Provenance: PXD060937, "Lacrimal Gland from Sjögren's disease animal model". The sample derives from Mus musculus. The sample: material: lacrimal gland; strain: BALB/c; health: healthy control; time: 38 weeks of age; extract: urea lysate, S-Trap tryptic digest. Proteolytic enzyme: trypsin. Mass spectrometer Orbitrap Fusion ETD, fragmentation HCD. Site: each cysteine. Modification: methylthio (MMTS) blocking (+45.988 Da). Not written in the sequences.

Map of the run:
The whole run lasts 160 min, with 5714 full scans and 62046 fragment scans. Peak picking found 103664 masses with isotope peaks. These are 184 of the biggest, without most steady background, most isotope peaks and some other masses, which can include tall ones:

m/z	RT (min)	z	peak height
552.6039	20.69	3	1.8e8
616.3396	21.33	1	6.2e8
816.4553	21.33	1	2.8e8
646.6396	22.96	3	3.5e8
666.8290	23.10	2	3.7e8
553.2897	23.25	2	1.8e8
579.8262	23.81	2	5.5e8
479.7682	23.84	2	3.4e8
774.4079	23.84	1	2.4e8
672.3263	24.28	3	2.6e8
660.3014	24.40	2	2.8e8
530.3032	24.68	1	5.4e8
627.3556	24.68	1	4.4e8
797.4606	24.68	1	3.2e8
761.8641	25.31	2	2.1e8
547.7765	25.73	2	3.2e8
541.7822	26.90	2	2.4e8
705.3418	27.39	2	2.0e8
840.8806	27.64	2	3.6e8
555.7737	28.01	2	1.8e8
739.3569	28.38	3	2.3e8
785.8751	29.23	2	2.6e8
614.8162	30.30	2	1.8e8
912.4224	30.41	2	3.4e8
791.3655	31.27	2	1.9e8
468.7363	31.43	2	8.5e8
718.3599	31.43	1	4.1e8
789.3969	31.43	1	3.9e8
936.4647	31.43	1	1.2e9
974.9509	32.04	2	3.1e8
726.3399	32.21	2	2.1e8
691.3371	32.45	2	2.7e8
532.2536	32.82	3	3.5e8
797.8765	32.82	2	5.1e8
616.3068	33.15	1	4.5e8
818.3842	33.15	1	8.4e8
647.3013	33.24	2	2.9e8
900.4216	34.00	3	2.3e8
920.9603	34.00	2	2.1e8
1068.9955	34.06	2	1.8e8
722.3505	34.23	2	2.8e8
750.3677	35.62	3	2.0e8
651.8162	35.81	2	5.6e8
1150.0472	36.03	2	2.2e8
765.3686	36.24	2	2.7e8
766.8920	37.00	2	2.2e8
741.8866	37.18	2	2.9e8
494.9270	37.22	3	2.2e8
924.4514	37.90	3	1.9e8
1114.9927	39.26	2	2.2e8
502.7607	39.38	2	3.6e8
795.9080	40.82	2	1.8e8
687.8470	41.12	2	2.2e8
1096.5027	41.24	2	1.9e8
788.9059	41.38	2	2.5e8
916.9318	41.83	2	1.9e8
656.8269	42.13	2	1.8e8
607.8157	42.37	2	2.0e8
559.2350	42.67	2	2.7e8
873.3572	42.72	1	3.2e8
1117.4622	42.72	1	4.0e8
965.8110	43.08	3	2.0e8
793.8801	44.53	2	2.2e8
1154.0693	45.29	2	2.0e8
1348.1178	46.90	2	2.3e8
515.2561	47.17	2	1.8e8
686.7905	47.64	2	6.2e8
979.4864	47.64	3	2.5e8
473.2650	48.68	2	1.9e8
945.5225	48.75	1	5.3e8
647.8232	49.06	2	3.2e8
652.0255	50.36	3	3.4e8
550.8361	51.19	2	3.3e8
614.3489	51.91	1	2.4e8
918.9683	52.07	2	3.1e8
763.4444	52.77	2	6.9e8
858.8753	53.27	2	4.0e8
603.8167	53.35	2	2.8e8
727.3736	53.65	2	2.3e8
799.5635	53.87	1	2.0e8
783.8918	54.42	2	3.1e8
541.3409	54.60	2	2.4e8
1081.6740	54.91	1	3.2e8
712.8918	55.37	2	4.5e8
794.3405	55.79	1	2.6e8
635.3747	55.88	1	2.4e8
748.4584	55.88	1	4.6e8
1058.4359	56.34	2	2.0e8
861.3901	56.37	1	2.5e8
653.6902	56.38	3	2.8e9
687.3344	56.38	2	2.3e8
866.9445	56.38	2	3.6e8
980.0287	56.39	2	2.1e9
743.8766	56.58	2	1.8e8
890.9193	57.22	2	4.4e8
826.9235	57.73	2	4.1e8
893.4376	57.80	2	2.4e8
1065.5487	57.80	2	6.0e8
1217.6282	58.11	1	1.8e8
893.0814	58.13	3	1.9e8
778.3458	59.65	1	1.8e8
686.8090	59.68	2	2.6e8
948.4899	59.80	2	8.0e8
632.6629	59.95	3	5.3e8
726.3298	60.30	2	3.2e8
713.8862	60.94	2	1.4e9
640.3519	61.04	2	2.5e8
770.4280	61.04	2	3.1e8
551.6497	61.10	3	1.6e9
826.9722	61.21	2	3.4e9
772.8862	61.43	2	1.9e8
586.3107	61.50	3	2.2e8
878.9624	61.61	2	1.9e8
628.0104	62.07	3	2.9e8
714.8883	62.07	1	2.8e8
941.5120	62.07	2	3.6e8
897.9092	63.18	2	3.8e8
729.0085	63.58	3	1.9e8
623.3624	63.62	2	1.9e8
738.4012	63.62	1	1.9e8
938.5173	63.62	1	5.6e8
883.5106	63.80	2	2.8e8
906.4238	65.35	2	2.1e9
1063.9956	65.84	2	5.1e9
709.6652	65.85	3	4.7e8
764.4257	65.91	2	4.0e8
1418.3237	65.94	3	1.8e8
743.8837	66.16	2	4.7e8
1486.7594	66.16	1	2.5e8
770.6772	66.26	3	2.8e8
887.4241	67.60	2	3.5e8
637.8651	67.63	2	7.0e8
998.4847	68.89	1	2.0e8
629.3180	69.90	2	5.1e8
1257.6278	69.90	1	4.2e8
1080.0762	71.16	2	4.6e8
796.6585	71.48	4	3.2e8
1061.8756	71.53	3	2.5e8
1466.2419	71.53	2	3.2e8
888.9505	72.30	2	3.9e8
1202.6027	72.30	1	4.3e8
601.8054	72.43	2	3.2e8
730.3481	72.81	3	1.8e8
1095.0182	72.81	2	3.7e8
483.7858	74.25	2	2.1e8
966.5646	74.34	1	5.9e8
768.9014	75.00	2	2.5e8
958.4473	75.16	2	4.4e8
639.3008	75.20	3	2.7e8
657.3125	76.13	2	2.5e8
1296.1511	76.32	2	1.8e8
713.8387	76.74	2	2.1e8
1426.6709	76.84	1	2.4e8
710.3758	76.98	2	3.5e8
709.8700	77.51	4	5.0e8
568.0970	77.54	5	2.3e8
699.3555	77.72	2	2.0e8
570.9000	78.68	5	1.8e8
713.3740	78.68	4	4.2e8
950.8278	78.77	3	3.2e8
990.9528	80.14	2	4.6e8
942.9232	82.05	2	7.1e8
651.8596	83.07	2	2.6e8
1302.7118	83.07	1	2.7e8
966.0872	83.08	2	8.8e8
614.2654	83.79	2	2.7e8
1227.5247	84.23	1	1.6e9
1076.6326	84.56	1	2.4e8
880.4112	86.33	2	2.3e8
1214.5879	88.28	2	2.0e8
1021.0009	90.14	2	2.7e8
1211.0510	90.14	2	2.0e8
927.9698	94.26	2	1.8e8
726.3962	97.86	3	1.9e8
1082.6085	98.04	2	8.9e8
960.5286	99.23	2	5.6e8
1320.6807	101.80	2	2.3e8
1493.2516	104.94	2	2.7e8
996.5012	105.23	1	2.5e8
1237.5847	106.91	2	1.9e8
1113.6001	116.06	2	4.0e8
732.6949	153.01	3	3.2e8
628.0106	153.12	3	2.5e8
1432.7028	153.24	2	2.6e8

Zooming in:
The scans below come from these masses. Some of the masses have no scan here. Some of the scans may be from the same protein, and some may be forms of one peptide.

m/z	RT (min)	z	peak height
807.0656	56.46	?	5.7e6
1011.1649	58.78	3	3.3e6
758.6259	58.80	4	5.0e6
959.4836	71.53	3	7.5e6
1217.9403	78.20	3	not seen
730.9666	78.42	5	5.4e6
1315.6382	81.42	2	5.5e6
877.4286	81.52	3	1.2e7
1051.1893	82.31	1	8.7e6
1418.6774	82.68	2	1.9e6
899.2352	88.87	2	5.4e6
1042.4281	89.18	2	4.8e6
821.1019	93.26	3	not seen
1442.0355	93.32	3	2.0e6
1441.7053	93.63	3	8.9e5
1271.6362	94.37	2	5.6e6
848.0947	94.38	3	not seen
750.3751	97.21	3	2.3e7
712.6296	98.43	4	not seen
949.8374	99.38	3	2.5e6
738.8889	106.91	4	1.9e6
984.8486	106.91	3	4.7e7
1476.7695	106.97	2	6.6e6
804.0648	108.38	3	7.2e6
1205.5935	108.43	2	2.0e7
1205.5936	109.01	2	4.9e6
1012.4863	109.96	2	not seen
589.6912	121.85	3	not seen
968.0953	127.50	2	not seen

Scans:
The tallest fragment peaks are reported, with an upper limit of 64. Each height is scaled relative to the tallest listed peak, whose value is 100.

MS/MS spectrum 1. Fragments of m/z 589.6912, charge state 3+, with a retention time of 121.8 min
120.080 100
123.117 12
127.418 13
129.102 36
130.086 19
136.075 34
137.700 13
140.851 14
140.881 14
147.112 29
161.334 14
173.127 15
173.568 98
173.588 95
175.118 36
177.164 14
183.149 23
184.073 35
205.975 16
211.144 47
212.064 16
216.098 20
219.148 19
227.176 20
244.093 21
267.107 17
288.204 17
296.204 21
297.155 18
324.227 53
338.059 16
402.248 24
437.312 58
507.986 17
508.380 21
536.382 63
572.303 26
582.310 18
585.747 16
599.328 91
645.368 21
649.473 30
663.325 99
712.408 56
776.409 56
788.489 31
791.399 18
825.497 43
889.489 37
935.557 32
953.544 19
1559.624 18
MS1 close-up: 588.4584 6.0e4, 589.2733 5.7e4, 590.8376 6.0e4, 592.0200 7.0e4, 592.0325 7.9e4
What each peak is:
mz,ion
663.325,y5
599.328,y5-CH4SO
536.382,b5
437.312,b4
712.408,y6-CH4SO
776.409,y6
324.227,b3
211.144,b2
825.497,y7-CH4SO
889.489,y7
175.118,y1
649.473,b6
402.248,y3
183.149,a2
288.204,y2
Proposed sequence: PLLLVLTQLINM(ox)NLR
Probability: 99%
From: UDP-glucose:glycoprotein glucosyltransferase 1 (Uggt1, Q6P5E4)

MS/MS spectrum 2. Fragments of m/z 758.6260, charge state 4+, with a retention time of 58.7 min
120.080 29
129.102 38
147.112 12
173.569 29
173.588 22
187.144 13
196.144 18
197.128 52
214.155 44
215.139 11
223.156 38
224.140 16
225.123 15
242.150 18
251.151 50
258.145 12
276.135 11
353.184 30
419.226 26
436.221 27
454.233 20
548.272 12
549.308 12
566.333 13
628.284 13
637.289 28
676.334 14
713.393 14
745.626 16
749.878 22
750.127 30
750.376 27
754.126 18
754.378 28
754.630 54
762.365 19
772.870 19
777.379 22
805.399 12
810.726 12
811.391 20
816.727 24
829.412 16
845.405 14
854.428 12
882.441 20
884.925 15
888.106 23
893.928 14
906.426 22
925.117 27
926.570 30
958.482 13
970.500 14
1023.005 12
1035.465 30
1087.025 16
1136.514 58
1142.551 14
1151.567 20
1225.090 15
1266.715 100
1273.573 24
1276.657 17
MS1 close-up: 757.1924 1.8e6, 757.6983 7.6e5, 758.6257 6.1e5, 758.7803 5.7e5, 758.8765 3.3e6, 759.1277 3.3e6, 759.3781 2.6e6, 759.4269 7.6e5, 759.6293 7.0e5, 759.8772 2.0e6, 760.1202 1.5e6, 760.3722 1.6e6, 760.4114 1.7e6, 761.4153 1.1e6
What each peak is:
mz,ion
1136.514,y10
754.630,prec-NH3(4+) 13C
197.128,int(TL-H2O)
251.151,int(LH)
214.155,a2
129.102,y1-H2O
223.156,int(LH-CO)
1035.465,y9
353.184,b3-NH3
120.080,imm F
754.378,prec-NH3(4+)
637.289,y11(2+)
419.226,y4
816.727,y21(3+)
1273.573,y11
888.106,y23(3+)
906.426,y8
777.379,y7
454.233,b4-NH3
772.870,y14(2+)
754.126,prec-H2O(4+)
242.150,b2
1087.025,y19(2+)
224.140,b2-H2O
829.412,y15(2+)
225.123,b2-NH3
884.925,y16-H2O(2+)
1142.551,y20-NH3(2+)
893.928,y16(2+)
970.500,b8-H2O
713.393,b6-H2O
676.334,y6
566.333,b5-H2O
628.284,y11-H2O(2+)
187.144,int(TL-CO)
548.272,y5
147.112,y1
258.145,y2-NH3
854.428,y22(3+)
215.139,int(TL)
276.135,int(FQ)
Proposed sequence: QLQTLFQEEKELGTLHTEETQEGSQK
Probability: 99%
From: UDP-glucose:glycoprotein glucosyltransferase 1 (Uggt1, Q6P5E4)

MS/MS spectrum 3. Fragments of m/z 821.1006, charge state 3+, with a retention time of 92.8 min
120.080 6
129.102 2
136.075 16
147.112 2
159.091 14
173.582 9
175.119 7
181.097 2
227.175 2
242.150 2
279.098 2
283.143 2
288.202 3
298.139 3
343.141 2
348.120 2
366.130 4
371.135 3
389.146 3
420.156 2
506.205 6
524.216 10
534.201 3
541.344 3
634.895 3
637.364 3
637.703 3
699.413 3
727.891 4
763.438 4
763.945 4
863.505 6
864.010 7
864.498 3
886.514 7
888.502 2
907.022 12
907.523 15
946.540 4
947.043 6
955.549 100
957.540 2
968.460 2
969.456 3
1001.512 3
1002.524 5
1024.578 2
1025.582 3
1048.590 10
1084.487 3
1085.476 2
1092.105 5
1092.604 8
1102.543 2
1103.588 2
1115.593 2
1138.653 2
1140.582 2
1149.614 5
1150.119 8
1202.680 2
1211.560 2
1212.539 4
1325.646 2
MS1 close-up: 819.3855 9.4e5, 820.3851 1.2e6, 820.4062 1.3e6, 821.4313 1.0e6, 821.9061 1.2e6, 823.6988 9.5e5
What each peak is:
mz,ion
955.549,y17(2+)
136.075,imm Y
907.523,y16(2+) 13C
159.091,imm W
907.022,y16(2+)
1048.590,y18(2+)
1092.604,y19(2+) 13C
1150.119,y20(2+) 13C
864.010,y15(2+) 13C
175.119,y1
886.514,y8
947.043,y17-NH3(2+)
863.505,y15(2+)
120.080,imm F
1092.105,y19(2+)
1149.614,y20(2+)
366.130,b3
946.540,y17-H2O(2+)
763.945,y13(2+) 13C
763.438,y13(2+)
288.202,y2
1025.582,y9-NH3
634.895,y11(2+)
371.135,int(N(deam)SW-H2O)
534.201,b4-H2O
389.146,int(N(deam)SW)
699.413,y12(2+)
541.344,y5
279.098,b2
348.120,b3-H2O
242.150,int(LQ)
227.175,int(LL)
Proposed sequence: YN(deam)SWPSSLQELLRPTFPGVIR
Probability: 99%
From: UDP-glucose:glycoprotein glucosyltransferase 1 (Uggt1, Q6P5E4)

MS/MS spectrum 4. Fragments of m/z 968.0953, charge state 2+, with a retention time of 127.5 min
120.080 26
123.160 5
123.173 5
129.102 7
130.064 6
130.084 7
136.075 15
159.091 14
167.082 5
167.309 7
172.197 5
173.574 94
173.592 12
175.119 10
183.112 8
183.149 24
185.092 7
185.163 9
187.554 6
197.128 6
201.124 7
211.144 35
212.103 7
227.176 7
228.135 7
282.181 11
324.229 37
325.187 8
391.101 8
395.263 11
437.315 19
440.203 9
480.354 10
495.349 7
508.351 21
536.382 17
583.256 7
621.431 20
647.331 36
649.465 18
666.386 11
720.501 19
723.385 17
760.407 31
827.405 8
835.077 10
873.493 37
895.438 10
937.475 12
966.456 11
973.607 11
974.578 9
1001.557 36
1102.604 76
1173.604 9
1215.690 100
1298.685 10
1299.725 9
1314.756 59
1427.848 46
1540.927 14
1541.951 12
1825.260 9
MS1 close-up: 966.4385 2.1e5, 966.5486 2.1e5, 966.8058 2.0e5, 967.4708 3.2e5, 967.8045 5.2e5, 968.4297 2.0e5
What each peak is:
mz,ion
1215.690,y10
1102.604,y9
1314.756,y11
1427.848,y12
873.493,y7
324.229,int(PLL)
1001.557,y8
647.331,y5
211.144,int(PL)
760.407,y6
183.149,int(PL-CO)
508.351,b5
621.431,b6
720.501,b7
437.315,int(PLLL)
649.465,int(PLLLVL)
536.382,int(PLLLV)
1540.927,y13
282.181,b3
395.263,b4
175.119,y1
480.354,a5
228.135,int(IN)
227.176,int(LL)
Proposed sequence: LAPLLLVLTQLINMNLR
Probability: 99%
From: UDP-glucose:glycoprotein glucosyltransferase 1 (Uggt1, Q6P5E4)

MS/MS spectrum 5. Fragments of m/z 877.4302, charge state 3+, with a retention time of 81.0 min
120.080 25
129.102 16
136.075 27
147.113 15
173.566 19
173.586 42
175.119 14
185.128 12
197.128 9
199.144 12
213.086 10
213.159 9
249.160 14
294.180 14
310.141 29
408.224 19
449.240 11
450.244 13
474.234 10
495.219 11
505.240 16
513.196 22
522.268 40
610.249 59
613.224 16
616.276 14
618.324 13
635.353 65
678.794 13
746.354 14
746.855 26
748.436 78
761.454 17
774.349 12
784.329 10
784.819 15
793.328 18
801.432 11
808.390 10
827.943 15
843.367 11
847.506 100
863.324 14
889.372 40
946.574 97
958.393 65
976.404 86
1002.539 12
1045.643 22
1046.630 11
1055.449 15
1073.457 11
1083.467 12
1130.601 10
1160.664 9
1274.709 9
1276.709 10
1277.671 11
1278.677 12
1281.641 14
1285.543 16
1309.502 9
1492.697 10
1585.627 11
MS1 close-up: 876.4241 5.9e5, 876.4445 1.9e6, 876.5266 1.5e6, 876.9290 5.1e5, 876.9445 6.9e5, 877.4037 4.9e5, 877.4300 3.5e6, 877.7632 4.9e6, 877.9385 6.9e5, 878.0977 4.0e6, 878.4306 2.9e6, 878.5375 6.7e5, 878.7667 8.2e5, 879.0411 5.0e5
What each peak is:
mz,ion
847.506,y7
946.574,y8
976.404,b9
748.436,y6
958.393,b9-H2O
635.353,y5
610.249,int(PPDAND)
522.268,y4
889.372,b8
310.141,int(PPD)
136.075,imm Y
120.080,imm F
513.196,int(PDAND)
1045.643,y9
408.224,y3
793.328,b15(2+)
505.240,y4-NH3
129.102,y1-H2O
1285.543,b12
147.113,y1
827.943,y15(2+)
1055.449,b10-H2O
784.819,b15-NH3(2+)
746.354,a7
294.180,y2
249.160,a2
616.276,b5
618.324,y5-NH3
678.794,b13(2+)
199.144,int(VV)
774.349,b7
1073.457,b10
1585.627,b15
495.219,int(PPDAN)
784.329,b15-H2O(2+)
213.086,int(PD)
1160.664,y10
1274.709,y11
213.159,int(VI)
Proposed sequence: IYSHDGTDSPPDANDVVVILNNFK
Probability: 99%
From: UDP-glucose:glycoprotein glucosyltransferase 1 (Uggt1, Q6P5E4)

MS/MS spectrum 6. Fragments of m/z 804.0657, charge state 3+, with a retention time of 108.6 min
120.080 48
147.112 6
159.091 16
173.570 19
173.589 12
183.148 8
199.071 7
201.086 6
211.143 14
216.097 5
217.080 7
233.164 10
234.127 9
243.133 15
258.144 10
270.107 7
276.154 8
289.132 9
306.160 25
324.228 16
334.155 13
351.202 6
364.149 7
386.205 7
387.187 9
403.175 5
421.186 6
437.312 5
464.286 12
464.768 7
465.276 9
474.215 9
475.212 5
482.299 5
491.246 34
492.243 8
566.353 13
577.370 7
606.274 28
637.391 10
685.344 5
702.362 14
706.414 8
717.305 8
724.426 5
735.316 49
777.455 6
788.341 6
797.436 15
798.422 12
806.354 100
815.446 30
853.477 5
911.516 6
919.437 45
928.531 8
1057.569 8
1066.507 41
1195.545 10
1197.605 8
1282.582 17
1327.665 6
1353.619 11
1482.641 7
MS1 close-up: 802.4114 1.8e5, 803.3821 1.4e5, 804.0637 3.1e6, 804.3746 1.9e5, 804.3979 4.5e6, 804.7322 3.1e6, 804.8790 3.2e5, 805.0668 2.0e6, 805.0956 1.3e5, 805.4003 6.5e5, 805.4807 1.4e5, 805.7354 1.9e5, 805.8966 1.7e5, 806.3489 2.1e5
What each peak is:
mz,ion
806.354,y7
735.316,y6
120.080,imm F
919.437,y8
1066.507,y9
491.246,y4
815.446,b7
606.274,y5
306.160,a2
1282.582,y11
324.228,int(PLL)
159.091,imm W
243.133,int(LE)
797.436,b7-H2O
211.143,int(PL)
702.362,b6
334.155,b2
566.353,int(PLLLE)
1353.619,y12
1195.545,y10
637.391,int(PLLLEA)
258.144,y2-H2O
474.215,b4-H2O
387.187,y3-NH3
928.531,b8
717.305,y6-H2O
183.148,int(PL-CO)
1057.569,b9
276.154,y2
386.205,y3-H2O
364.149,int(SEF)
199.071,int(SE-H2O)
217.080,int(SE)
147.112,y1
788.341,y7-H2O
421.186,b3
201.086,int(EA)
403.175,b3-H2O
437.312,int(PLLL)
216.097,int(SQ)
Proposed sequence: WFSAPLLLEASEFLAEDSQEK
Probability: 99%
From: UDP-glucose:glycoprotein glucosyltransferase 1 (Uggt1, Q6P5E4)

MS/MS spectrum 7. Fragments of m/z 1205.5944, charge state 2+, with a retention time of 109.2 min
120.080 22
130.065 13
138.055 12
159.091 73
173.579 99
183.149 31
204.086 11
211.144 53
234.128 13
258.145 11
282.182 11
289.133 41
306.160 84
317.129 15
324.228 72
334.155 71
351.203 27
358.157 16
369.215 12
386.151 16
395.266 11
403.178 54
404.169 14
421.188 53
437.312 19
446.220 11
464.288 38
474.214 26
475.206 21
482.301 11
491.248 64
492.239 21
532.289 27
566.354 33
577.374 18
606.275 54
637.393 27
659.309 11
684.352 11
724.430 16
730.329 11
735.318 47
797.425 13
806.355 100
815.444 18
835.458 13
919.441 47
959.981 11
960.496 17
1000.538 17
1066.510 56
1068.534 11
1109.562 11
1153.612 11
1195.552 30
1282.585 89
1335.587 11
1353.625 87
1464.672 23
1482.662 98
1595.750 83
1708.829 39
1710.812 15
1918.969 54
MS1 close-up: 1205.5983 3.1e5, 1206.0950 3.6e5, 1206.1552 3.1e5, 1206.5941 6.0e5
The same neutral mass as scan 6, in a different charge state. Recurring here: scan 6's y5, y6, y7, y8, y9, y10, y11 and y12.
What each peak is:
mz,ion
806.355,y7
1482.662,y13
1282.585,y11
1353.625,y12
306.160,a2
1595.750,y14
159.091,imm W
324.228,int(PLL)
334.155,b2
491.248,y4
1066.510,y9
1918.969,y17
403.178,b3-H2O
606.275,y5
211.144,int(PL)
421.188,b3
919.441,y8
735.318,y6
1708.829,y15
566.354,int(PLLLE)
183.149,int(PL-CO)
1195.552,y10
637.393,int(PLLLEA)
474.214,b4-H2O
120.080,imm F
437.312,int(PLLL)
815.444,b7
369.215,int(SAPL)
282.182,int(APL)
684.352,b6-H2O
395.266,int(APLL)
959.981,y17(2+)
258.145,y2-H2O
Proposed sequence: WFSAPLLLEASEFLAEDSQEK
Probability: 99%
From: UDP-glucose:glycoprotein glucosyltransferase 1 (Uggt1, Q6P5E4)

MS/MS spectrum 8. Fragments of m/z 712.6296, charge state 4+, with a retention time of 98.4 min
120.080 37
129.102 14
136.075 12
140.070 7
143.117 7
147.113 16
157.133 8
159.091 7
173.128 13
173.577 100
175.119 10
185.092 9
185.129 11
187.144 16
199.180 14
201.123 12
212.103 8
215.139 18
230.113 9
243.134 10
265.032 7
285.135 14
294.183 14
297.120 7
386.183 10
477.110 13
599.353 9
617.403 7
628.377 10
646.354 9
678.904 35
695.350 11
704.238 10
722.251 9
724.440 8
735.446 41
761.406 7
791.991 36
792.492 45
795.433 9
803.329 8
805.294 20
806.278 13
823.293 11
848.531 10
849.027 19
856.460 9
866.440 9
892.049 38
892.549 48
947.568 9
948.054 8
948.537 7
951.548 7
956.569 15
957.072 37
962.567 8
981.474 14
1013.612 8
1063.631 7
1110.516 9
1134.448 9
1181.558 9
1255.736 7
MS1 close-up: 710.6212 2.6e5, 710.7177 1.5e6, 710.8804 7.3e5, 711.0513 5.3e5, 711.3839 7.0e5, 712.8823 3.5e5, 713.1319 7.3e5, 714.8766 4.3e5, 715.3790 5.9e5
What each peak is:
mz,ion
892.549,y16(2+) 13C
792.492,y14(2+) 13C
735.446,y13(2+)
892.049,y16(2+)
120.080,imm F
791.991,y14(2+)
678.904,y12(2+)
805.294,b7-H2O
849.027,y15(2+) 13C
147.113,y1
956.569,y17(2+)
294.183,y2
129.102,y1-H2O
477.110,b4-NH3
806.278,b7-NH3
823.293,b7
628.377,y11(2+)
848.531,y15(2+)
704.238,b6-H2O
230.113,b2
1134.448,b10-H2O
947.568,y17-H2O(2+)
722.251,b6
948.054,y17-NH3(2+)
212.103,b2-H2O
617.403,y5
1063.631,y19(2+)
1255.736,y11
Proposed sequence: QTCDLDTLESLLLTAADRPKPLLFK
Probability: 99%
From: UDP-glucose:glycoprotein glucosyltransferase 1 (Uggt1, Q6P5E4)

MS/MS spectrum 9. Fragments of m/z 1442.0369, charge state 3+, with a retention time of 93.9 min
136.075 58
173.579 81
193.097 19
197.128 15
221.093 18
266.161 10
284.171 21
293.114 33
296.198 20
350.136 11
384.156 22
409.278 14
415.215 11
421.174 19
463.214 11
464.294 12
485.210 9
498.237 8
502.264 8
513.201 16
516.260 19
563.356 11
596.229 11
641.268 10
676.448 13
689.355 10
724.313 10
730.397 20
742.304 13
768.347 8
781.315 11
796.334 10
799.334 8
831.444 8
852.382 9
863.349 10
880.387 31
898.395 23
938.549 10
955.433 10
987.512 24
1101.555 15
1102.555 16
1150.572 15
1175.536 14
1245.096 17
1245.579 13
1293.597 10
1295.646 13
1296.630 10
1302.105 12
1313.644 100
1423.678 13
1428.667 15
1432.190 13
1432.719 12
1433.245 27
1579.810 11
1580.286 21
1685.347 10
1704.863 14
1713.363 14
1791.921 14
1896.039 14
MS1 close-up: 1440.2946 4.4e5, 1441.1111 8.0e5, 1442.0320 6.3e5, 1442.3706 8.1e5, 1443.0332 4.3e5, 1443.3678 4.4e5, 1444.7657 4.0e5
What each peak is:
mz,ion
1313.644,y11
136.075,imm Y
293.114,int(YE)
880.387,b8-H2O
898.395,b8
384.156,b3
284.171,y2
730.397,y6
296.198,int(PVV)
516.260,y4
193.097,a2
421.174,int(YEQ)
221.093,b2
513.201,b4
1102.555,y9 13C
197.128,int(PV)
1428.667,y12
1101.555,y9
1150.572,y19(2+)
1704.863,y30-NH3(2+)
1713.363,y30(2+)
742.304,b6
1432.190,y24(2+)
1295.646,y11-H2O
1245.579,b12-NH3
1423.678,y24-NH3(2+)
1302.105,y22(2+)
415.215,y3
781.315,b7-H2O
1293.597,y22-NH3(2+)
1296.630,y11-NH3
955.433,b9
266.161,y2-H2O
641.268,b5
799.334,b7
502.264,int(PFEK)
Proposed sequence: GYYEQTGVGPLPVVLFN(deam)GMPFEKEQLDPDELETITMHK selected as M+1
Probability: 90%
From: UDP-glucose:glycoprotein glucosyltransferase 1 (Uggt1, Q6P5E4)

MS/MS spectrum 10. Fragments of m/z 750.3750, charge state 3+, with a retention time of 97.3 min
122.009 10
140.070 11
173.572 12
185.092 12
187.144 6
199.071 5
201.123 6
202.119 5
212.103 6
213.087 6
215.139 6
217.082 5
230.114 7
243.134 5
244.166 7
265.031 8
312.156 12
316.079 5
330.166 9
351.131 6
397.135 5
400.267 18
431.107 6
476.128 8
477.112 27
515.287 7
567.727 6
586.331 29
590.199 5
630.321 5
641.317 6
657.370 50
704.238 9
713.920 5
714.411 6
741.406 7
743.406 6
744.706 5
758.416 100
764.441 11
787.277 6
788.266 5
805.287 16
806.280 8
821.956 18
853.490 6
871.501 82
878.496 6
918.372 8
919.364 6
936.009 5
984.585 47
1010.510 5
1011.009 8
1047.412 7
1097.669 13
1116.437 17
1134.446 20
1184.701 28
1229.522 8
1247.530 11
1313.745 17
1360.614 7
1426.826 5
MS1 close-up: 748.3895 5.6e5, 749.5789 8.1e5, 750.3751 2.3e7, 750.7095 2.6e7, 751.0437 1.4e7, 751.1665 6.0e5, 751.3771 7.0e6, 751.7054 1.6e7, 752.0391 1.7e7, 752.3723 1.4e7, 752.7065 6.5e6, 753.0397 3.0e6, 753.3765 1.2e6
What each peak is:
mz,ion
758.416,y7
871.501,y8
657.370,y6
984.585,y9
586.331,y5
1184.701,y11
477.112,b4-NH3
1134.446,b10-H2O
821.956,y15(2+)
400.267,y3
1313.745,y12
805.287,b7-H2O
1097.669,y10
312.156,int(LDT-H2O)
764.441,y14(2+)
1247.530,b11-H2O
704.238,b6-H2O
330.166,int(LDT)
1011.009,y18(2+) 13C
265.031,int(CD)
476.128,b4-H2O
918.372,b8-H2O
1047.412,b9-H2O
1360.614,b12-H2O
230.114,b2
244.166,y2
878.496,y16(2+)
853.490,y8-H2O
213.087,b2-NH3
215.139,int(TL)
201.123,int(SL)
212.103,b2-H2O
187.144,int(TL-CO)
713.920,y13(2+)
199.071,int(DT-H2O)
217.082,int(DT)
202.119,a2
1426.826,y13
1010.510,y18(2+)
590.199,b5-NH3
243.134,int(LE)
744.706,prec-NH3(3+)
936.009,y17(2+)
Proposed sequence: QTCDLDTLESLLLTAADRPK
Probability: 99%
From: UDP-glucose:glycoprotein glucosyltransferase 1 (Uggt1, Q6P5E4)

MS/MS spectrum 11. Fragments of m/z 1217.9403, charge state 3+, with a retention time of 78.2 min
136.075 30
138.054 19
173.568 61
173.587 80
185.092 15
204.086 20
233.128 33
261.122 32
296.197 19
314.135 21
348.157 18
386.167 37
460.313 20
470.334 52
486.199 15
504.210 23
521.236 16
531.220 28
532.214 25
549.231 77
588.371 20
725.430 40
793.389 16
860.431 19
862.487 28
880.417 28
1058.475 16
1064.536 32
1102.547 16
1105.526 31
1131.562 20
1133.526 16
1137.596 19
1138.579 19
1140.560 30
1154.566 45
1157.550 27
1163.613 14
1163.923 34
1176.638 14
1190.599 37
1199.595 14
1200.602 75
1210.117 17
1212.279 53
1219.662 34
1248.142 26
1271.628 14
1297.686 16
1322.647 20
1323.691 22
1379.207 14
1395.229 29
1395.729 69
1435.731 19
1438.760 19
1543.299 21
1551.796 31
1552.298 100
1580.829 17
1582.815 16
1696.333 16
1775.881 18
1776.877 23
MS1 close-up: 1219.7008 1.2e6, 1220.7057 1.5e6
What each peak is:
mz,ion
1552.298,y27(2+)
549.231,b5
1395.729,y24(2+)
1212.279,prec-NH3(3+)
725.430,y6
386.167,int(PSSN)
233.128,a2
261.122,b2
136.075,imm Y
531.220,b5-H2O
862.487,y7
880.417,y15-NH3(2+)
1157.550,b11
1248.142,y21(2+)
532.214,b5-NH3
1776.877,y15
1543.299,y27-H2O(2+)
314.135,int(PES)
460.313,y4
588.371,y5
296.197,int(PVV)
860.431,y14(2+)
1435.731,y12-H2O
348.157,b3
1058.475,b10
1297.686,y22(2+)
1696.333,y30(2+)
521.236,a5
1582.815,y13
185.092,int(PS)
Proposed sequence: YPSSNPESPVVILYSEIGHEEFSN(deam)IHHQLISK
Probability: 45%
Lower-ranked matches: YPSSNPESPVVILYSEIGHEEFSNIHHQLISK selected as M+1 (20%)
From: UDP-glucose:glycoprotein glucosyltransferase 1 (Uggt1, Q6P5E4), if the peptide is right

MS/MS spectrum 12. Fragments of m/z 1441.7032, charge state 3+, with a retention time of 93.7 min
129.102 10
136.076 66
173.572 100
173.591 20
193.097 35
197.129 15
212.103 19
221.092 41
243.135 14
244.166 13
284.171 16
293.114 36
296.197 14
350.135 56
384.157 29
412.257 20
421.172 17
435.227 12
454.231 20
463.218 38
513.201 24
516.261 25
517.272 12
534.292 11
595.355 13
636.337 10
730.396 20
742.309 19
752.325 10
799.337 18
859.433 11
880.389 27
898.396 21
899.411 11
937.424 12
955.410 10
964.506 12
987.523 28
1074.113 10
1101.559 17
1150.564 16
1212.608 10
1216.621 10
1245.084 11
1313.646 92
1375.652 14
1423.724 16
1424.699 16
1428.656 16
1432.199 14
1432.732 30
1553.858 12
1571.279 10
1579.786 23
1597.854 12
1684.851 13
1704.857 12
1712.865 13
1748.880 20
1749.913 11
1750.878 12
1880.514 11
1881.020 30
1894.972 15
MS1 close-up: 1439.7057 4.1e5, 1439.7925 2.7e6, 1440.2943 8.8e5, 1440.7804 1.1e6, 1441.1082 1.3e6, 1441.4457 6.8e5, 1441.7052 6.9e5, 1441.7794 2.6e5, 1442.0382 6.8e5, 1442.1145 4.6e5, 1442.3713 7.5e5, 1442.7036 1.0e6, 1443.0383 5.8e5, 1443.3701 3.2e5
What each peak is:
mz,ion
1313.646,y11
136.076,imm Y
221.092,b2
293.114,int(YE)
193.097,a2
384.157,b3
880.389,b8-H2O
516.261,y4
513.201,b4
1579.786,y27(2+)
898.396,b8
454.231,int(QLDP)
730.396,y6
742.309,b6
799.337,b7
421.172,int(YEQ)
1101.559,y9
1150.564,y19(2+)
284.171,y2
1428.656,y12
197.129,int(PV)
296.197,int(PVV)
1375.652,y23(2+)
1432.199,y24(2+)
243.135,int(EL)
1684.851,y29(2+)
1704.857,y30-NH3(2+)
937.424,b9-H2O
859.433,y7
1571.279,y27-NH3(2+)
955.410,b9
129.102,y1-H2O
Proposed sequence: GYYEQTGVGPLPVVLFN(deam)GMPFEKEQLDPDELETITMHK
Probability: 55%
From: UDP-glucose:glycoprotein glucosyltransferase 1 (Uggt1, Q6P5E4), if the peptide is right

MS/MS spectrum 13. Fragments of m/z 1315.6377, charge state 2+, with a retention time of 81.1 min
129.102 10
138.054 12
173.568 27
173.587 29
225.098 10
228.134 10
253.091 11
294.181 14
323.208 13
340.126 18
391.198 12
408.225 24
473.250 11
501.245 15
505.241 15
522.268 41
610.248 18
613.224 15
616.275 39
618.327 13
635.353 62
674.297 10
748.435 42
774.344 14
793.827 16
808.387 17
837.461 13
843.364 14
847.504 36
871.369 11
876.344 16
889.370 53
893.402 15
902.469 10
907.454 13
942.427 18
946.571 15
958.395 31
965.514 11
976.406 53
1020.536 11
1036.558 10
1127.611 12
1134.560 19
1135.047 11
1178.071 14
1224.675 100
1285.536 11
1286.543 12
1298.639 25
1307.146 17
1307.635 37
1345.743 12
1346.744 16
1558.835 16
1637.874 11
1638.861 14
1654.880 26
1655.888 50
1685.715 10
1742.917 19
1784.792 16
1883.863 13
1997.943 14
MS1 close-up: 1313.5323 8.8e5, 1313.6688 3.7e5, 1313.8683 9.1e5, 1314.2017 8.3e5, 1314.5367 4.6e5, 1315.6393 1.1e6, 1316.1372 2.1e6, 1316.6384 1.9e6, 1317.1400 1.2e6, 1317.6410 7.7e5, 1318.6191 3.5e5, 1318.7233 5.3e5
The same neutral mass as scan 5, in a different charge state and at about the same time. Recurring here: that scan's b12, y2, y3, y4, y5, y6, y7 and y8.
What each peak is:
mz,ion
635.353,y5
889.370,b8
976.406,b9
1655.888,y15 13C
748.435,y6
522.268,y4
616.275,b5
847.504,y7
958.395,b9-H2O
1654.880,y15
408.225,y3
340.126,int(SHD)
610.248,int(PPDAND)
1346.744,y12 13C
505.241,y4-NH3
501.245,b4
946.571,y8
774.344,b7
294.181,y2
618.327,y5-NH3
1286.543,b12 13C
391.198,y3-NH3
1345.743,y12
473.250,a4
253.091,int(HD)
1285.536,b12
225.098,int(SH)
228.134,int(LN)
129.102,y1-H2O
Proposed sequence: IYSHDGTDSPPDANDVVVILNNFK
Probability: 99%
From: UDP-glucose:glycoprotein glucosyltransferase 1 (Uggt1, Q6P5E4)

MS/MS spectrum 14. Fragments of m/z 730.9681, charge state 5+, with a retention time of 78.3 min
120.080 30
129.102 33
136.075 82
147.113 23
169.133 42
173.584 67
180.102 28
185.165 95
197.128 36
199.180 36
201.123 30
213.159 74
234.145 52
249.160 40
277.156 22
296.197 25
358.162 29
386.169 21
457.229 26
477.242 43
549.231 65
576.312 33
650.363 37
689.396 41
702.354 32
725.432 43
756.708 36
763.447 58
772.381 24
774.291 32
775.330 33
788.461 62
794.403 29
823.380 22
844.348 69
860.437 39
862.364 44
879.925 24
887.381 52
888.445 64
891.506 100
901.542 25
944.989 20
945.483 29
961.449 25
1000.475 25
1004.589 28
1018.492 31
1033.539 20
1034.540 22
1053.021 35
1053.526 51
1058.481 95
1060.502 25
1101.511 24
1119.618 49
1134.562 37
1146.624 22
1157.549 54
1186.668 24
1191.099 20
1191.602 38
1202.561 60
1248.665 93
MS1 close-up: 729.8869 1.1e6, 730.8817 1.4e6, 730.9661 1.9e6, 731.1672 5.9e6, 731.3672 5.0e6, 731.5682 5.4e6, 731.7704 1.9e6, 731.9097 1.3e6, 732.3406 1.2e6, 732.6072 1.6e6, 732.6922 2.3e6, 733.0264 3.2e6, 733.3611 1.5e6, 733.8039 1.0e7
What each peak is:
mz,ion
1058.481,b10
136.075,imm Y
844.348,b8-H2O
549.231,b5
888.445,y15(2+)
1157.549,b11
234.145,y2
1053.526,y18(2+) 13C
862.364,b8
725.432,y6
1191.602,y20(2+) 13C
1134.562,y19(2+)
756.708,y19(3+)
1053.021,y18(2+)
775.330,b7
129.102,y1-H2O
702.354,y18(3+)
120.080,imm F
794.403,y20(3+)
945.483,y16(2+) 13C
296.197,int(PVV)
879.925,y15-NH3(2+)
147.113,y1
386.169,int(PSSN)
1191.099,y20(2+)
944.989,y16(2+)
Proposed sequence: YPSSNPESPVVILYSEIGHEEFSNIHHQLISK
Probability: 90%
From: UDP-glucose:glycoprotein glucosyltransferase 1 (Uggt1, Q6P5E4)
Further peaks fit a co-eluting peptide: VLEDIQLNLFTR (2+), giving b2 213.159, b4 457.229, y5 650.363, y6 763.447, y7 891.506, y8 1004.589, y9 1119.618, y10 1248.665

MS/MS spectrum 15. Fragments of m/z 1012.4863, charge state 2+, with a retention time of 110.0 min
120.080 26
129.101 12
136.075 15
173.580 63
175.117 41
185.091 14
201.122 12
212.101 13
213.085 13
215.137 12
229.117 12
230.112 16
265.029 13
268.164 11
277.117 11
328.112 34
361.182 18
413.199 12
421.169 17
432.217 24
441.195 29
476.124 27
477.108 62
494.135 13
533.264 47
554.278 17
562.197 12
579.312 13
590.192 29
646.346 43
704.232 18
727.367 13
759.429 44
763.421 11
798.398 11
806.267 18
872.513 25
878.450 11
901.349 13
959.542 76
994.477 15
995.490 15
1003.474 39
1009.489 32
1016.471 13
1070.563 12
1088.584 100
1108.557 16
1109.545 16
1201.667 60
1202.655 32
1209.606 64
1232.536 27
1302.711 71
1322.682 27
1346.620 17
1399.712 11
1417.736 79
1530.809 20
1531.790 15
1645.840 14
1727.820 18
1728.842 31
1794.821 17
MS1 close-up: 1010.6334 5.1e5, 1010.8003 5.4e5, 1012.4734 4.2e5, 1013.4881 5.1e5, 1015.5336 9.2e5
Relative to scan 10, the neutral mass is about 225.15 Da lighter. Shared peaks include that scan's b2. Moved by the same mass: scan 10's y3 to 175.117 (y1 here), y5 to 361.182 (y3 here), y6 to 432.217 (y4 here), y7 to 533.264 (y5 here), y8 to 646.346 (y6 here).
What each peak is:
mz,ion
1088.584,y10
1417.736,y13
959.542,y9
1302.711,y12
477.108,b4-NH3
1201.667,y11
533.264,y5
759.429,y7
646.346,y6
175.117,y1
1003.474,prec-H2O(2+)
590.192,b5-NH3
476.124,b4-H2O
872.513,y8
432.217,y4
1530.809,y14
806.267,b7-NH3
704.232,b6-H2O
361.182,y3
1794.821,y16
230.112,b2
1645.840,y15
212.101,b2-H2O
494.135,b4
213.085,b2-NH3
265.029,int(CD)
1070.563,y10-H2O
201.122,int(SL)
229.117,int(DL)
215.137,int(TL)
1399.712,y13-H2O
Proposed sequence: QTCDLDTLESLLLTAADR
Probability: 99%
From: UDP-glucose:glycoprotein glucosyltransferase 1 (Uggt1, Q6P5E4)

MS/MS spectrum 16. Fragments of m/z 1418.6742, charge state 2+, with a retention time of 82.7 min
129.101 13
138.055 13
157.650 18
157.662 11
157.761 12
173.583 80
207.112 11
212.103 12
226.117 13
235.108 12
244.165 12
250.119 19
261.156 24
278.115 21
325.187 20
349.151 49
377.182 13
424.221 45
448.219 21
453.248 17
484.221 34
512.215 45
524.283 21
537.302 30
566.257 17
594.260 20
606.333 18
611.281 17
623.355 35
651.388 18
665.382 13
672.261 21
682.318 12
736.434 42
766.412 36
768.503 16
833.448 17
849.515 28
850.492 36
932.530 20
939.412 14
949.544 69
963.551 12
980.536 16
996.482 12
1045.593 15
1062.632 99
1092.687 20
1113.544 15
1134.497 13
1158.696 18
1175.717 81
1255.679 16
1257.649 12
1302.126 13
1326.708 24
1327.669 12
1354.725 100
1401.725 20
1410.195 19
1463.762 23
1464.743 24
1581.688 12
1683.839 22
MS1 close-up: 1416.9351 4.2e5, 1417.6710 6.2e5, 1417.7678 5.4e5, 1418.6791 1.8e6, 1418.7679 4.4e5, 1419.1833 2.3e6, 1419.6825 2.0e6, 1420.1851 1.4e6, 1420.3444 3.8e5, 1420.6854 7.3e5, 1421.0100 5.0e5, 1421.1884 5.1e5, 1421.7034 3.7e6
What each peak is:
mz,ion
349.151,b3
512.215,b4
424.221,y3
766.412,y6
484.221,a4
537.302,y4
261.156,y2
1326.708,y11
1463.762,y12
1683.839,y14
448.219,int(NYVA)
594.260,b5-NH3
611.281,b5
980.536,y8
1255.679,y10
1113.544,y19(2+)
939.412,b8
129.101,y1-H2O
377.182,int(NYV)
1581.688,b14
235.108,b2
682.318,b6
207.112,a2
Proposed sequence: AYNYVAQEVDGYHAFQTLTQIYNK
Probability: 99%
From: UDP-glucose:glycoprotein glucosyltransferase 1 (Uggt1, Q6P5E4)

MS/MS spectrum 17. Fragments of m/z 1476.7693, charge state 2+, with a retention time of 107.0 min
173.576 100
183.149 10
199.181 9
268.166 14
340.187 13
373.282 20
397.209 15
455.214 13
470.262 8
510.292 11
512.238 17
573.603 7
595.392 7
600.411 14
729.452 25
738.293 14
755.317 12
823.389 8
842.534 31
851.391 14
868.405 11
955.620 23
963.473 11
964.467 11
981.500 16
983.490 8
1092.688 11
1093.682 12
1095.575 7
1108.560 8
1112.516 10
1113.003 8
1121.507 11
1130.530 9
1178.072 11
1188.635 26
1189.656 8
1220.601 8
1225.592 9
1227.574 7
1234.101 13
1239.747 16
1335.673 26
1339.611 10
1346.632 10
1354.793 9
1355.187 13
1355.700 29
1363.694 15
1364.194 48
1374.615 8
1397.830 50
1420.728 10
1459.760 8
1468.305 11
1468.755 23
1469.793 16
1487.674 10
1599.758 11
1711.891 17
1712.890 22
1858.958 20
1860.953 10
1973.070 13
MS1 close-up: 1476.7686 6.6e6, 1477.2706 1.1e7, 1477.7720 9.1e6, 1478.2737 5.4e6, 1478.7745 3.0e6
What each peak is:
mz,ion
842.534,y7
1355.700,b12
729.452,y6
955.620,y8
1712.890,y14 13C
373.282,y3
1858.958,y15
1711.891,y14
981.500,b9
1469.793,y12
1239.747,y10
397.209,int(GPLE)
1363.694,y23(2+)
268.166,int(IGP)
600.411,y5
1234.101,b21(2+)
1355.187,y23-NH3(2+)
340.187,int(PLE)
455.214,int(PLED)
1093.682,y9 13C
964.467,b9-NH3
1092.688,y9
963.473,b9-H2O
1225.592,b21-NH3(2+)
1354.793,y11
199.181,a2
470.262,int(LLEN)
Proposed sequence: IIGPLEDNELFNQDDFHLLENIILK
Probability: 99%
From: UDP-glucose:glycoprotein glucosyltransferase 1 (Uggt1, Q6P5E4)

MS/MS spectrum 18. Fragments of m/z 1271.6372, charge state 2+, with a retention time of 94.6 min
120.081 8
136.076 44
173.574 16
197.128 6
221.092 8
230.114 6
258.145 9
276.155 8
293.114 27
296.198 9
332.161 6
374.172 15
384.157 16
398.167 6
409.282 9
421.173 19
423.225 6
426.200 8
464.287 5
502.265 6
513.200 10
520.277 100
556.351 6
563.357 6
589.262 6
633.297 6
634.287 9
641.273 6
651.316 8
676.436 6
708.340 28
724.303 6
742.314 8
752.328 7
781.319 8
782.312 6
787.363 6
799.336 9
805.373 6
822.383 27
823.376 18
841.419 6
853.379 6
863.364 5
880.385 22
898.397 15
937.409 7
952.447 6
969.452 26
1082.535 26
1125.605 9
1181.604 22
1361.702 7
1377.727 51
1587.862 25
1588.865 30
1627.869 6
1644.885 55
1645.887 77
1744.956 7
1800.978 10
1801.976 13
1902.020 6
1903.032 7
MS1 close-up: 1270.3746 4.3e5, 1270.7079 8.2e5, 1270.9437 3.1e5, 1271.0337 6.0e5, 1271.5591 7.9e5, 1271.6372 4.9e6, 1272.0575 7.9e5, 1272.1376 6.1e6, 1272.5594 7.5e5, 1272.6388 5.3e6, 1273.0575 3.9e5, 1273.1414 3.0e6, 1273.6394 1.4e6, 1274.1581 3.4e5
What each peak is:
mz,ion
520.277,y4
1645.887,y15 13C
1644.885,y15
1377.727,y12
136.076,imm Y
1588.865,y14 13C
708.340,y6
293.114,int(YE)
822.383,y7
969.452,y8
1082.535,y9
1587.862,y14
880.385,b8-H2O
1181.604,y10
421.173,int(YEQ)
384.157,b3
374.172,int(PFE)
898.397,b8
1801.976,y17 13C
1800.978,y17
513.200,b4
409.282,int(LPVV)
296.198,int(PVV)
634.287,y5-NH3
258.145,y2-H2O
120.081,imm F
781.319,b7-H2O
221.092,b2
276.155,y2
651.316,y5
1903.032,y18 13C
937.409,b9-H2O
1627.869,y15-NH3
230.114,int(QT)
502.265,y4-H2O
197.128,int(PV)
423.225,y3
556.351,int(PVVLF)
1902.020,y18
Proposed sequence: GYYEQTGVGPLPVVLFNGMPFEK
Probability: 99%
From: UDP-glucose:glycoprotein glucosyltransferase 1 (Uggt1, Q6P5E4)

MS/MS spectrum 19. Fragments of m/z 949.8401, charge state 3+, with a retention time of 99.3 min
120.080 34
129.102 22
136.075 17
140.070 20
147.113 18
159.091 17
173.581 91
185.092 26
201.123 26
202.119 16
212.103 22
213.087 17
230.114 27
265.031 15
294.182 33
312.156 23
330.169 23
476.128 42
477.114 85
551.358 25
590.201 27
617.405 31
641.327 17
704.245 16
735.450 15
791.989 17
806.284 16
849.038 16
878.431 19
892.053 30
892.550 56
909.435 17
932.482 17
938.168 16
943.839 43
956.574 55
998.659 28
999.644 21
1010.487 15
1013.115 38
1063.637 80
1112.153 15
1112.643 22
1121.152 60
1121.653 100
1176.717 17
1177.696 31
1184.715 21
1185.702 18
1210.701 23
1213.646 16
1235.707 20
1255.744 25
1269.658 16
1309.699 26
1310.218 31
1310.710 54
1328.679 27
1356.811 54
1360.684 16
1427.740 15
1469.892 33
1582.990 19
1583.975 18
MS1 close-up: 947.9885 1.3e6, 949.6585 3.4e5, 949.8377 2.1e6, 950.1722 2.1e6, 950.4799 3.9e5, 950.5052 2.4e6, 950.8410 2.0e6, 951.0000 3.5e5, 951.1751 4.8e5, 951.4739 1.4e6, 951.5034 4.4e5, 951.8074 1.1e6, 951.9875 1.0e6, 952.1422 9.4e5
Same neutral mass as scan 8, in a different charge state. Shared peaks include that scan's y2, y5, y11, y13(2+), y14(2+), y16(2+), y17(2+) and y19(2+).
What each peak is:
mz,ion
1121.653,y20(2+) 13C
477.114,b4-NH3
1063.637,y19(2+)
1121.152,y20(2+)
892.550,y16(2+) 13C
956.574,y17(2+)
1356.811,y12
943.839,prec-H2O(3+)
476.128,b4-H2O
1013.115,y18(2+)
120.080,imm F
1469.892,y13
294.182,y2
617.405,y5
1177.696,y21(2+)
892.053,y16(2+)
998.659,y8
590.201,b5-NH3
230.114,b2
201.123,int(SL)
1309.699,y23(2+)
1255.744,y11
330.169,int(LDT)
312.156,int(LDT-H2O)
1112.643,y20-NH3(2+)
129.102,y1-H2O
212.103,b2-H2O
1184.715,y10
1582.990,y14
147.113,y1
213.087,b2-NH3
791.989,y14(2+)
704.245,b6-H2O
202.119,a2
806.284,b7-NH3
735.450,y13(2+)
265.031,int(CD)
1112.153,y20-H2O(2+)
Proposed sequence: QTCDLDTLESLLLTAADRPKPLLFK
Probability: 99%
From: UDP-glucose:glycoprotein glucosyltransferase 1 (Uggt1, Q6P5E4)

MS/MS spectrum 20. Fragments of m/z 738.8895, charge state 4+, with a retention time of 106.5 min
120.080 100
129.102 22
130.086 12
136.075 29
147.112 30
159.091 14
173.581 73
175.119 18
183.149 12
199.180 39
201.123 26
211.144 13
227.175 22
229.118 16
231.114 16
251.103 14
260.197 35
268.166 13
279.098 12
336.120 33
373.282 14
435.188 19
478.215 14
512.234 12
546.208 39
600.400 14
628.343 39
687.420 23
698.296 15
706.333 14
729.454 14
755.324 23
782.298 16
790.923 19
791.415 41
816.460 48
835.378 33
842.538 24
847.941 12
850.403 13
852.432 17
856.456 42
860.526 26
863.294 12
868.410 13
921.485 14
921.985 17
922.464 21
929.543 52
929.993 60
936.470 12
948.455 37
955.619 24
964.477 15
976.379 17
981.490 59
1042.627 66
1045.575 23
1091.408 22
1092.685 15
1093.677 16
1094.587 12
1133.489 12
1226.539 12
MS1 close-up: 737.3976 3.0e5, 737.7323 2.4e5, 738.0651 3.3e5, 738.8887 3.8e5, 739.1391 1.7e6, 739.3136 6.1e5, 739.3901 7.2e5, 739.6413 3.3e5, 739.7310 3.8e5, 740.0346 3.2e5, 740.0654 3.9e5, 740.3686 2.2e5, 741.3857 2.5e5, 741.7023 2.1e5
Same neutral mass as scan 17, at another charge and at about the same time. Recurring here: that scan's b9, y3, y5, y6, y7, y8 and y9.
What each peak is:
mz,ion
120.080,imm F
929.993,y15(2+)
981.490,b9
856.456,y14(2+)
199.180,a2
260.197,y2
147.112,y1
955.619,y8
842.538,y7
129.102,y1-H2O
227.175,b2
790.923,y13-NH3(2+)
852.432,b8
921.985,y15-NH3(2+) 13C
1092.685,y9
964.477,b9-NH3
698.296,int(PLEDNE)
729.454,y6
373.282,y3
921.485,y15-NH3(2+)
600.400,y5
268.166,int(IGP)
130.086,y1-NH3
1094.587,b10
847.941,y14-NH3(2+)
Proposed sequence: IIGPLEDNELFNQDDFHLLENIILK
Probability: 99%
From: UDP-glucose:glycoprotein glucosyltransferase 1 (Uggt1, Q6P5E4)

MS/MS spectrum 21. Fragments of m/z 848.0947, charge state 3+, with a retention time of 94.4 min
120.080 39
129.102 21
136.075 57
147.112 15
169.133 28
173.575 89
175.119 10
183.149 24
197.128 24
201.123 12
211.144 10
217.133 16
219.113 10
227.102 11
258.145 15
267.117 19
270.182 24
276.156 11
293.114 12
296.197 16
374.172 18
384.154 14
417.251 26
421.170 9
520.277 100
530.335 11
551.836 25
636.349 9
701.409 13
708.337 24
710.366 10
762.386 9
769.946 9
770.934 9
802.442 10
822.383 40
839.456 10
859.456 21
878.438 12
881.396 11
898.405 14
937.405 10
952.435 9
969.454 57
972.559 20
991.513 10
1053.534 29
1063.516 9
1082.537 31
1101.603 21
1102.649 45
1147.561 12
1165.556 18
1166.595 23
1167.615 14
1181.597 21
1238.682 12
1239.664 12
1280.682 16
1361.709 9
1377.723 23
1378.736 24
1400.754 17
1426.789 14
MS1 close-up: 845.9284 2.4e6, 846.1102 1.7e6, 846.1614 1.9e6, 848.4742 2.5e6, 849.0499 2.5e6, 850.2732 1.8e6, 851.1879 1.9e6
The same neutral mass as scan 18, in a different charge state and at about the same time. Shared peaks include that scan's y2, y4, y6, y7, y8, y9, y10 and y12.
What each peak is:
mz,ion
520.277,y4
969.454,y8
136.075,imm Y
822.383,y7
120.080,imm F
1082.537,y9
708.337,y6
1378.736,y12 13C
1377.723,y12
129.102,y1-H2O
1181.597,y10
1165.556,b11
374.172,int(PFE)
296.197,int(PVV)
1280.682,y11
258.145,y2-H2O
147.112,y1
384.154,b3
898.405,b8
1147.561,b11-H2O
276.156,y2
937.405,b9-H2O
952.435,y8-NH3
421.170,int(YEQ)
Proposed sequence: GYYEQTGVGPLPVVLFNGMPFEK
Probability: 99%
From: UDP-glucose:glycoprotein glucosyltransferase 1 (Uggt1, Q6P5E4)

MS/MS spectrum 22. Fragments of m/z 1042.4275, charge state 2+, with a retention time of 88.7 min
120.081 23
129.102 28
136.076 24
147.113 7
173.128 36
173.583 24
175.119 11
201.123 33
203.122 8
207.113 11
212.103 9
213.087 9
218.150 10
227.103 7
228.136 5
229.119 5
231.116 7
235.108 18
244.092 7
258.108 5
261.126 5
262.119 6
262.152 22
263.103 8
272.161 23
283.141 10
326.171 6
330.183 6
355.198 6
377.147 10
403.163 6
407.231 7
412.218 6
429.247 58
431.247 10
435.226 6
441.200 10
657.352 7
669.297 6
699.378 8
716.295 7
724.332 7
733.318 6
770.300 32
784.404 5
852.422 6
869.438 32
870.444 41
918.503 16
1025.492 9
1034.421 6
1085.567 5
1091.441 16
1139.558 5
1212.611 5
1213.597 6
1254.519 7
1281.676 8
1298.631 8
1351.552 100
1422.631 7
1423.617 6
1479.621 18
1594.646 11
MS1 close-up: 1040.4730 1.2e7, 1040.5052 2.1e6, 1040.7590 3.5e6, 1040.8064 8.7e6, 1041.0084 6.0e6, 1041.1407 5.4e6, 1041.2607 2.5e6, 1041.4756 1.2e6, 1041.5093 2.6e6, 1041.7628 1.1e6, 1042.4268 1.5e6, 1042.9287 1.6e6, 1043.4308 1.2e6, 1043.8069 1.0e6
What each peak is:
mz,ion
1351.552,y11
770.300,y6
136.076,imm Y
120.081,imm F
262.152,y2
235.108,a2
1479.621,y13
1091.441,y9
1594.646,y14
175.119,y1
377.147,b3
263.103,b2
244.092,int(DGA)
716.295,b7-NH3
1034.421,y8
733.318,b7
Proposed sequence: DFNLDGAPYGYTPFCDSR
Probability: 99%
From: UDP-glucose:glycoprotein glucosyltransferase 1 (Uggt1, Q6P5E4)

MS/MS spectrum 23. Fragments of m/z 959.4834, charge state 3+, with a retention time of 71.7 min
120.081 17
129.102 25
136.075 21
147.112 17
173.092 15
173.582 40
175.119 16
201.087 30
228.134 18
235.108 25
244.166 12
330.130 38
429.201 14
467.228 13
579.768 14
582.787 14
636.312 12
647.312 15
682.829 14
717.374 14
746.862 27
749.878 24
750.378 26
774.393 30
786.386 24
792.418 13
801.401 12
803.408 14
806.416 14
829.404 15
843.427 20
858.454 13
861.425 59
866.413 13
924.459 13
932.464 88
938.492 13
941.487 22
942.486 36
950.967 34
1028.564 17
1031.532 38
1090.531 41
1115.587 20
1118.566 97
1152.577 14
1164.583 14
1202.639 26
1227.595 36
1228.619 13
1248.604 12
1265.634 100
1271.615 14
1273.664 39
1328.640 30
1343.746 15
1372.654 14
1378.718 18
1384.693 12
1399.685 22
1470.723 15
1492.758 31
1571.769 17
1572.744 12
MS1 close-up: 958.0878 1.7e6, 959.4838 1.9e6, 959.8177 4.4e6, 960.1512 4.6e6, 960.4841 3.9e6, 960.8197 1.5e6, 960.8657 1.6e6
What each peak is:
mz,ion
1265.634,y11
1118.566,y10
932.464,y8
861.425,y7
330.130,b3
1031.532,y9
1492.758,y13
774.393,y6
201.087,b2
750.378,b13(2+) 13C
235.108,int(FS)
749.878,b13(2+)
136.075,imm Y
843.427,y7-H2O
1378.718,y12
228.134,int(IN)
120.081,imm F
175.119,y1
173.092,a2
717.374,y5
806.416,b14(2+)
429.201,b4
1271.615,b11
579.768,b10(2+)
467.228,y3
1248.604,y11-NH3
1384.693,b12
636.312,b11(2+)
Proposed sequence: AEEVKQDKDDIINIFSVASGHLYER
Probability: 99%
From: UDP-glucose:glycoprotein glucosyltransferase 1 (Uggt1, Q6P5E4)

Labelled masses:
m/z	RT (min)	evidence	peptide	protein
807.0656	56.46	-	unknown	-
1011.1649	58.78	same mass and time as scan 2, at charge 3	QLQTLFQEEKELGTLHTEETQEGSQK	Uggt1
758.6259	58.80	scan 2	QLQTLFQEEKELGTLHTEETQEGSQK	Uggt1
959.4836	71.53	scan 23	AEEVKQDKDDIINIFSVASGHLYER	Uggt1
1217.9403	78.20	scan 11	YPSSNPESPVVILYSEIGHEEFSN(deam)IHHQLISK (only a guess)	Uggt1, if the peptide is right
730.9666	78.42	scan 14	YPSSNPESPVVILYSEIGHEEFSNIHHQLISK	Uggt1
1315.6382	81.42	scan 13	IYSHDGTDSPPDANDVVVILNNFK	Uggt1
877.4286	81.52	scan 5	IYSHDGTDSPPDANDVVVILNNFK	Uggt1
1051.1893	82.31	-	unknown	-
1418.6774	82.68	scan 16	AYNYVAQEVDGYHAFQTLTQIYNK	Uggt1
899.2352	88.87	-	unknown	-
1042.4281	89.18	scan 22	DFNLDGAPYGYTPFCDSR	Uggt1
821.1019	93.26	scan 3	YN(deam)SWPSSLQELLRPTFPGVIR	Uggt1
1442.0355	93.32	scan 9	GYYEQTGVGPLPVVLFN(deam)GMPFEKEQLDPDELETITMHK selected as M+1	Uggt1
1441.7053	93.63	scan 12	GYYEQTGVGPLPVVLFN(deam)GMPFEKEQLDPDELETITMHK (uncertain)	Uggt1, if the peptide is right
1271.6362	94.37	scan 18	GYYEQTGVGPLPVVLFNGMPFEK	Uggt1
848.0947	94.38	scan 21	GYYEQTGVGPLPVVLFNGMPFEK	Uggt1
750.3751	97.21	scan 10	QTCDLDTLESLLLTAADRPK	Uggt1
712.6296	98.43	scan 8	QTCDLDTLESLLLTAADRPKPLLFK	Uggt1
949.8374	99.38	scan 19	QTCDLDTLESLLLTAADRPKPLLFK	Uggt1
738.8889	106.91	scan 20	IIGPLEDNELFNQDDFHLLENIILK	Uggt1
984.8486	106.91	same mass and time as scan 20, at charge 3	IIGPLEDNELFNQDDFHLLENIILK	Uggt1
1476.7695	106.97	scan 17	IIGPLEDNELFNQDDFHLLENIILK	Uggt1
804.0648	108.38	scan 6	WFSAPLLLEASEFLAEDSQEK	Uggt1
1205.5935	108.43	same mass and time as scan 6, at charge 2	WFSAPLLLEASEFLAEDSQEK	Uggt1
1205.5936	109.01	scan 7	WFSAPLLLEASEFLAEDSQEK	Uggt1
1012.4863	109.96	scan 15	QTCDLDTLESLLLTAADR	Uggt1
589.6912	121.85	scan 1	PLLLVLTQLINM(ox)NLR	Uggt1
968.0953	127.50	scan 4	LAPLLLVLTQLINMNLR	Uggt1

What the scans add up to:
- Scans 1, 2, 3, 4, 5, 6, 7, 8, 9, 10, 13, 14, 15, 16, 17, 18, 19, 20, 21, 22 and 23: 16 peptides of UDP-glucose:glycoprotein glucosyltransferase 1 (Uggt1, Q6P5E4). These scans cover residues 55-75, 157-181, 186-217, 470-490, 554-577, 621-658, 899-923, 1003-1019, 1178-1201, 1245-1269, 1372-1389 and 1522-1547 of its 1551 residues. Scans 11 and 12 may belong here too.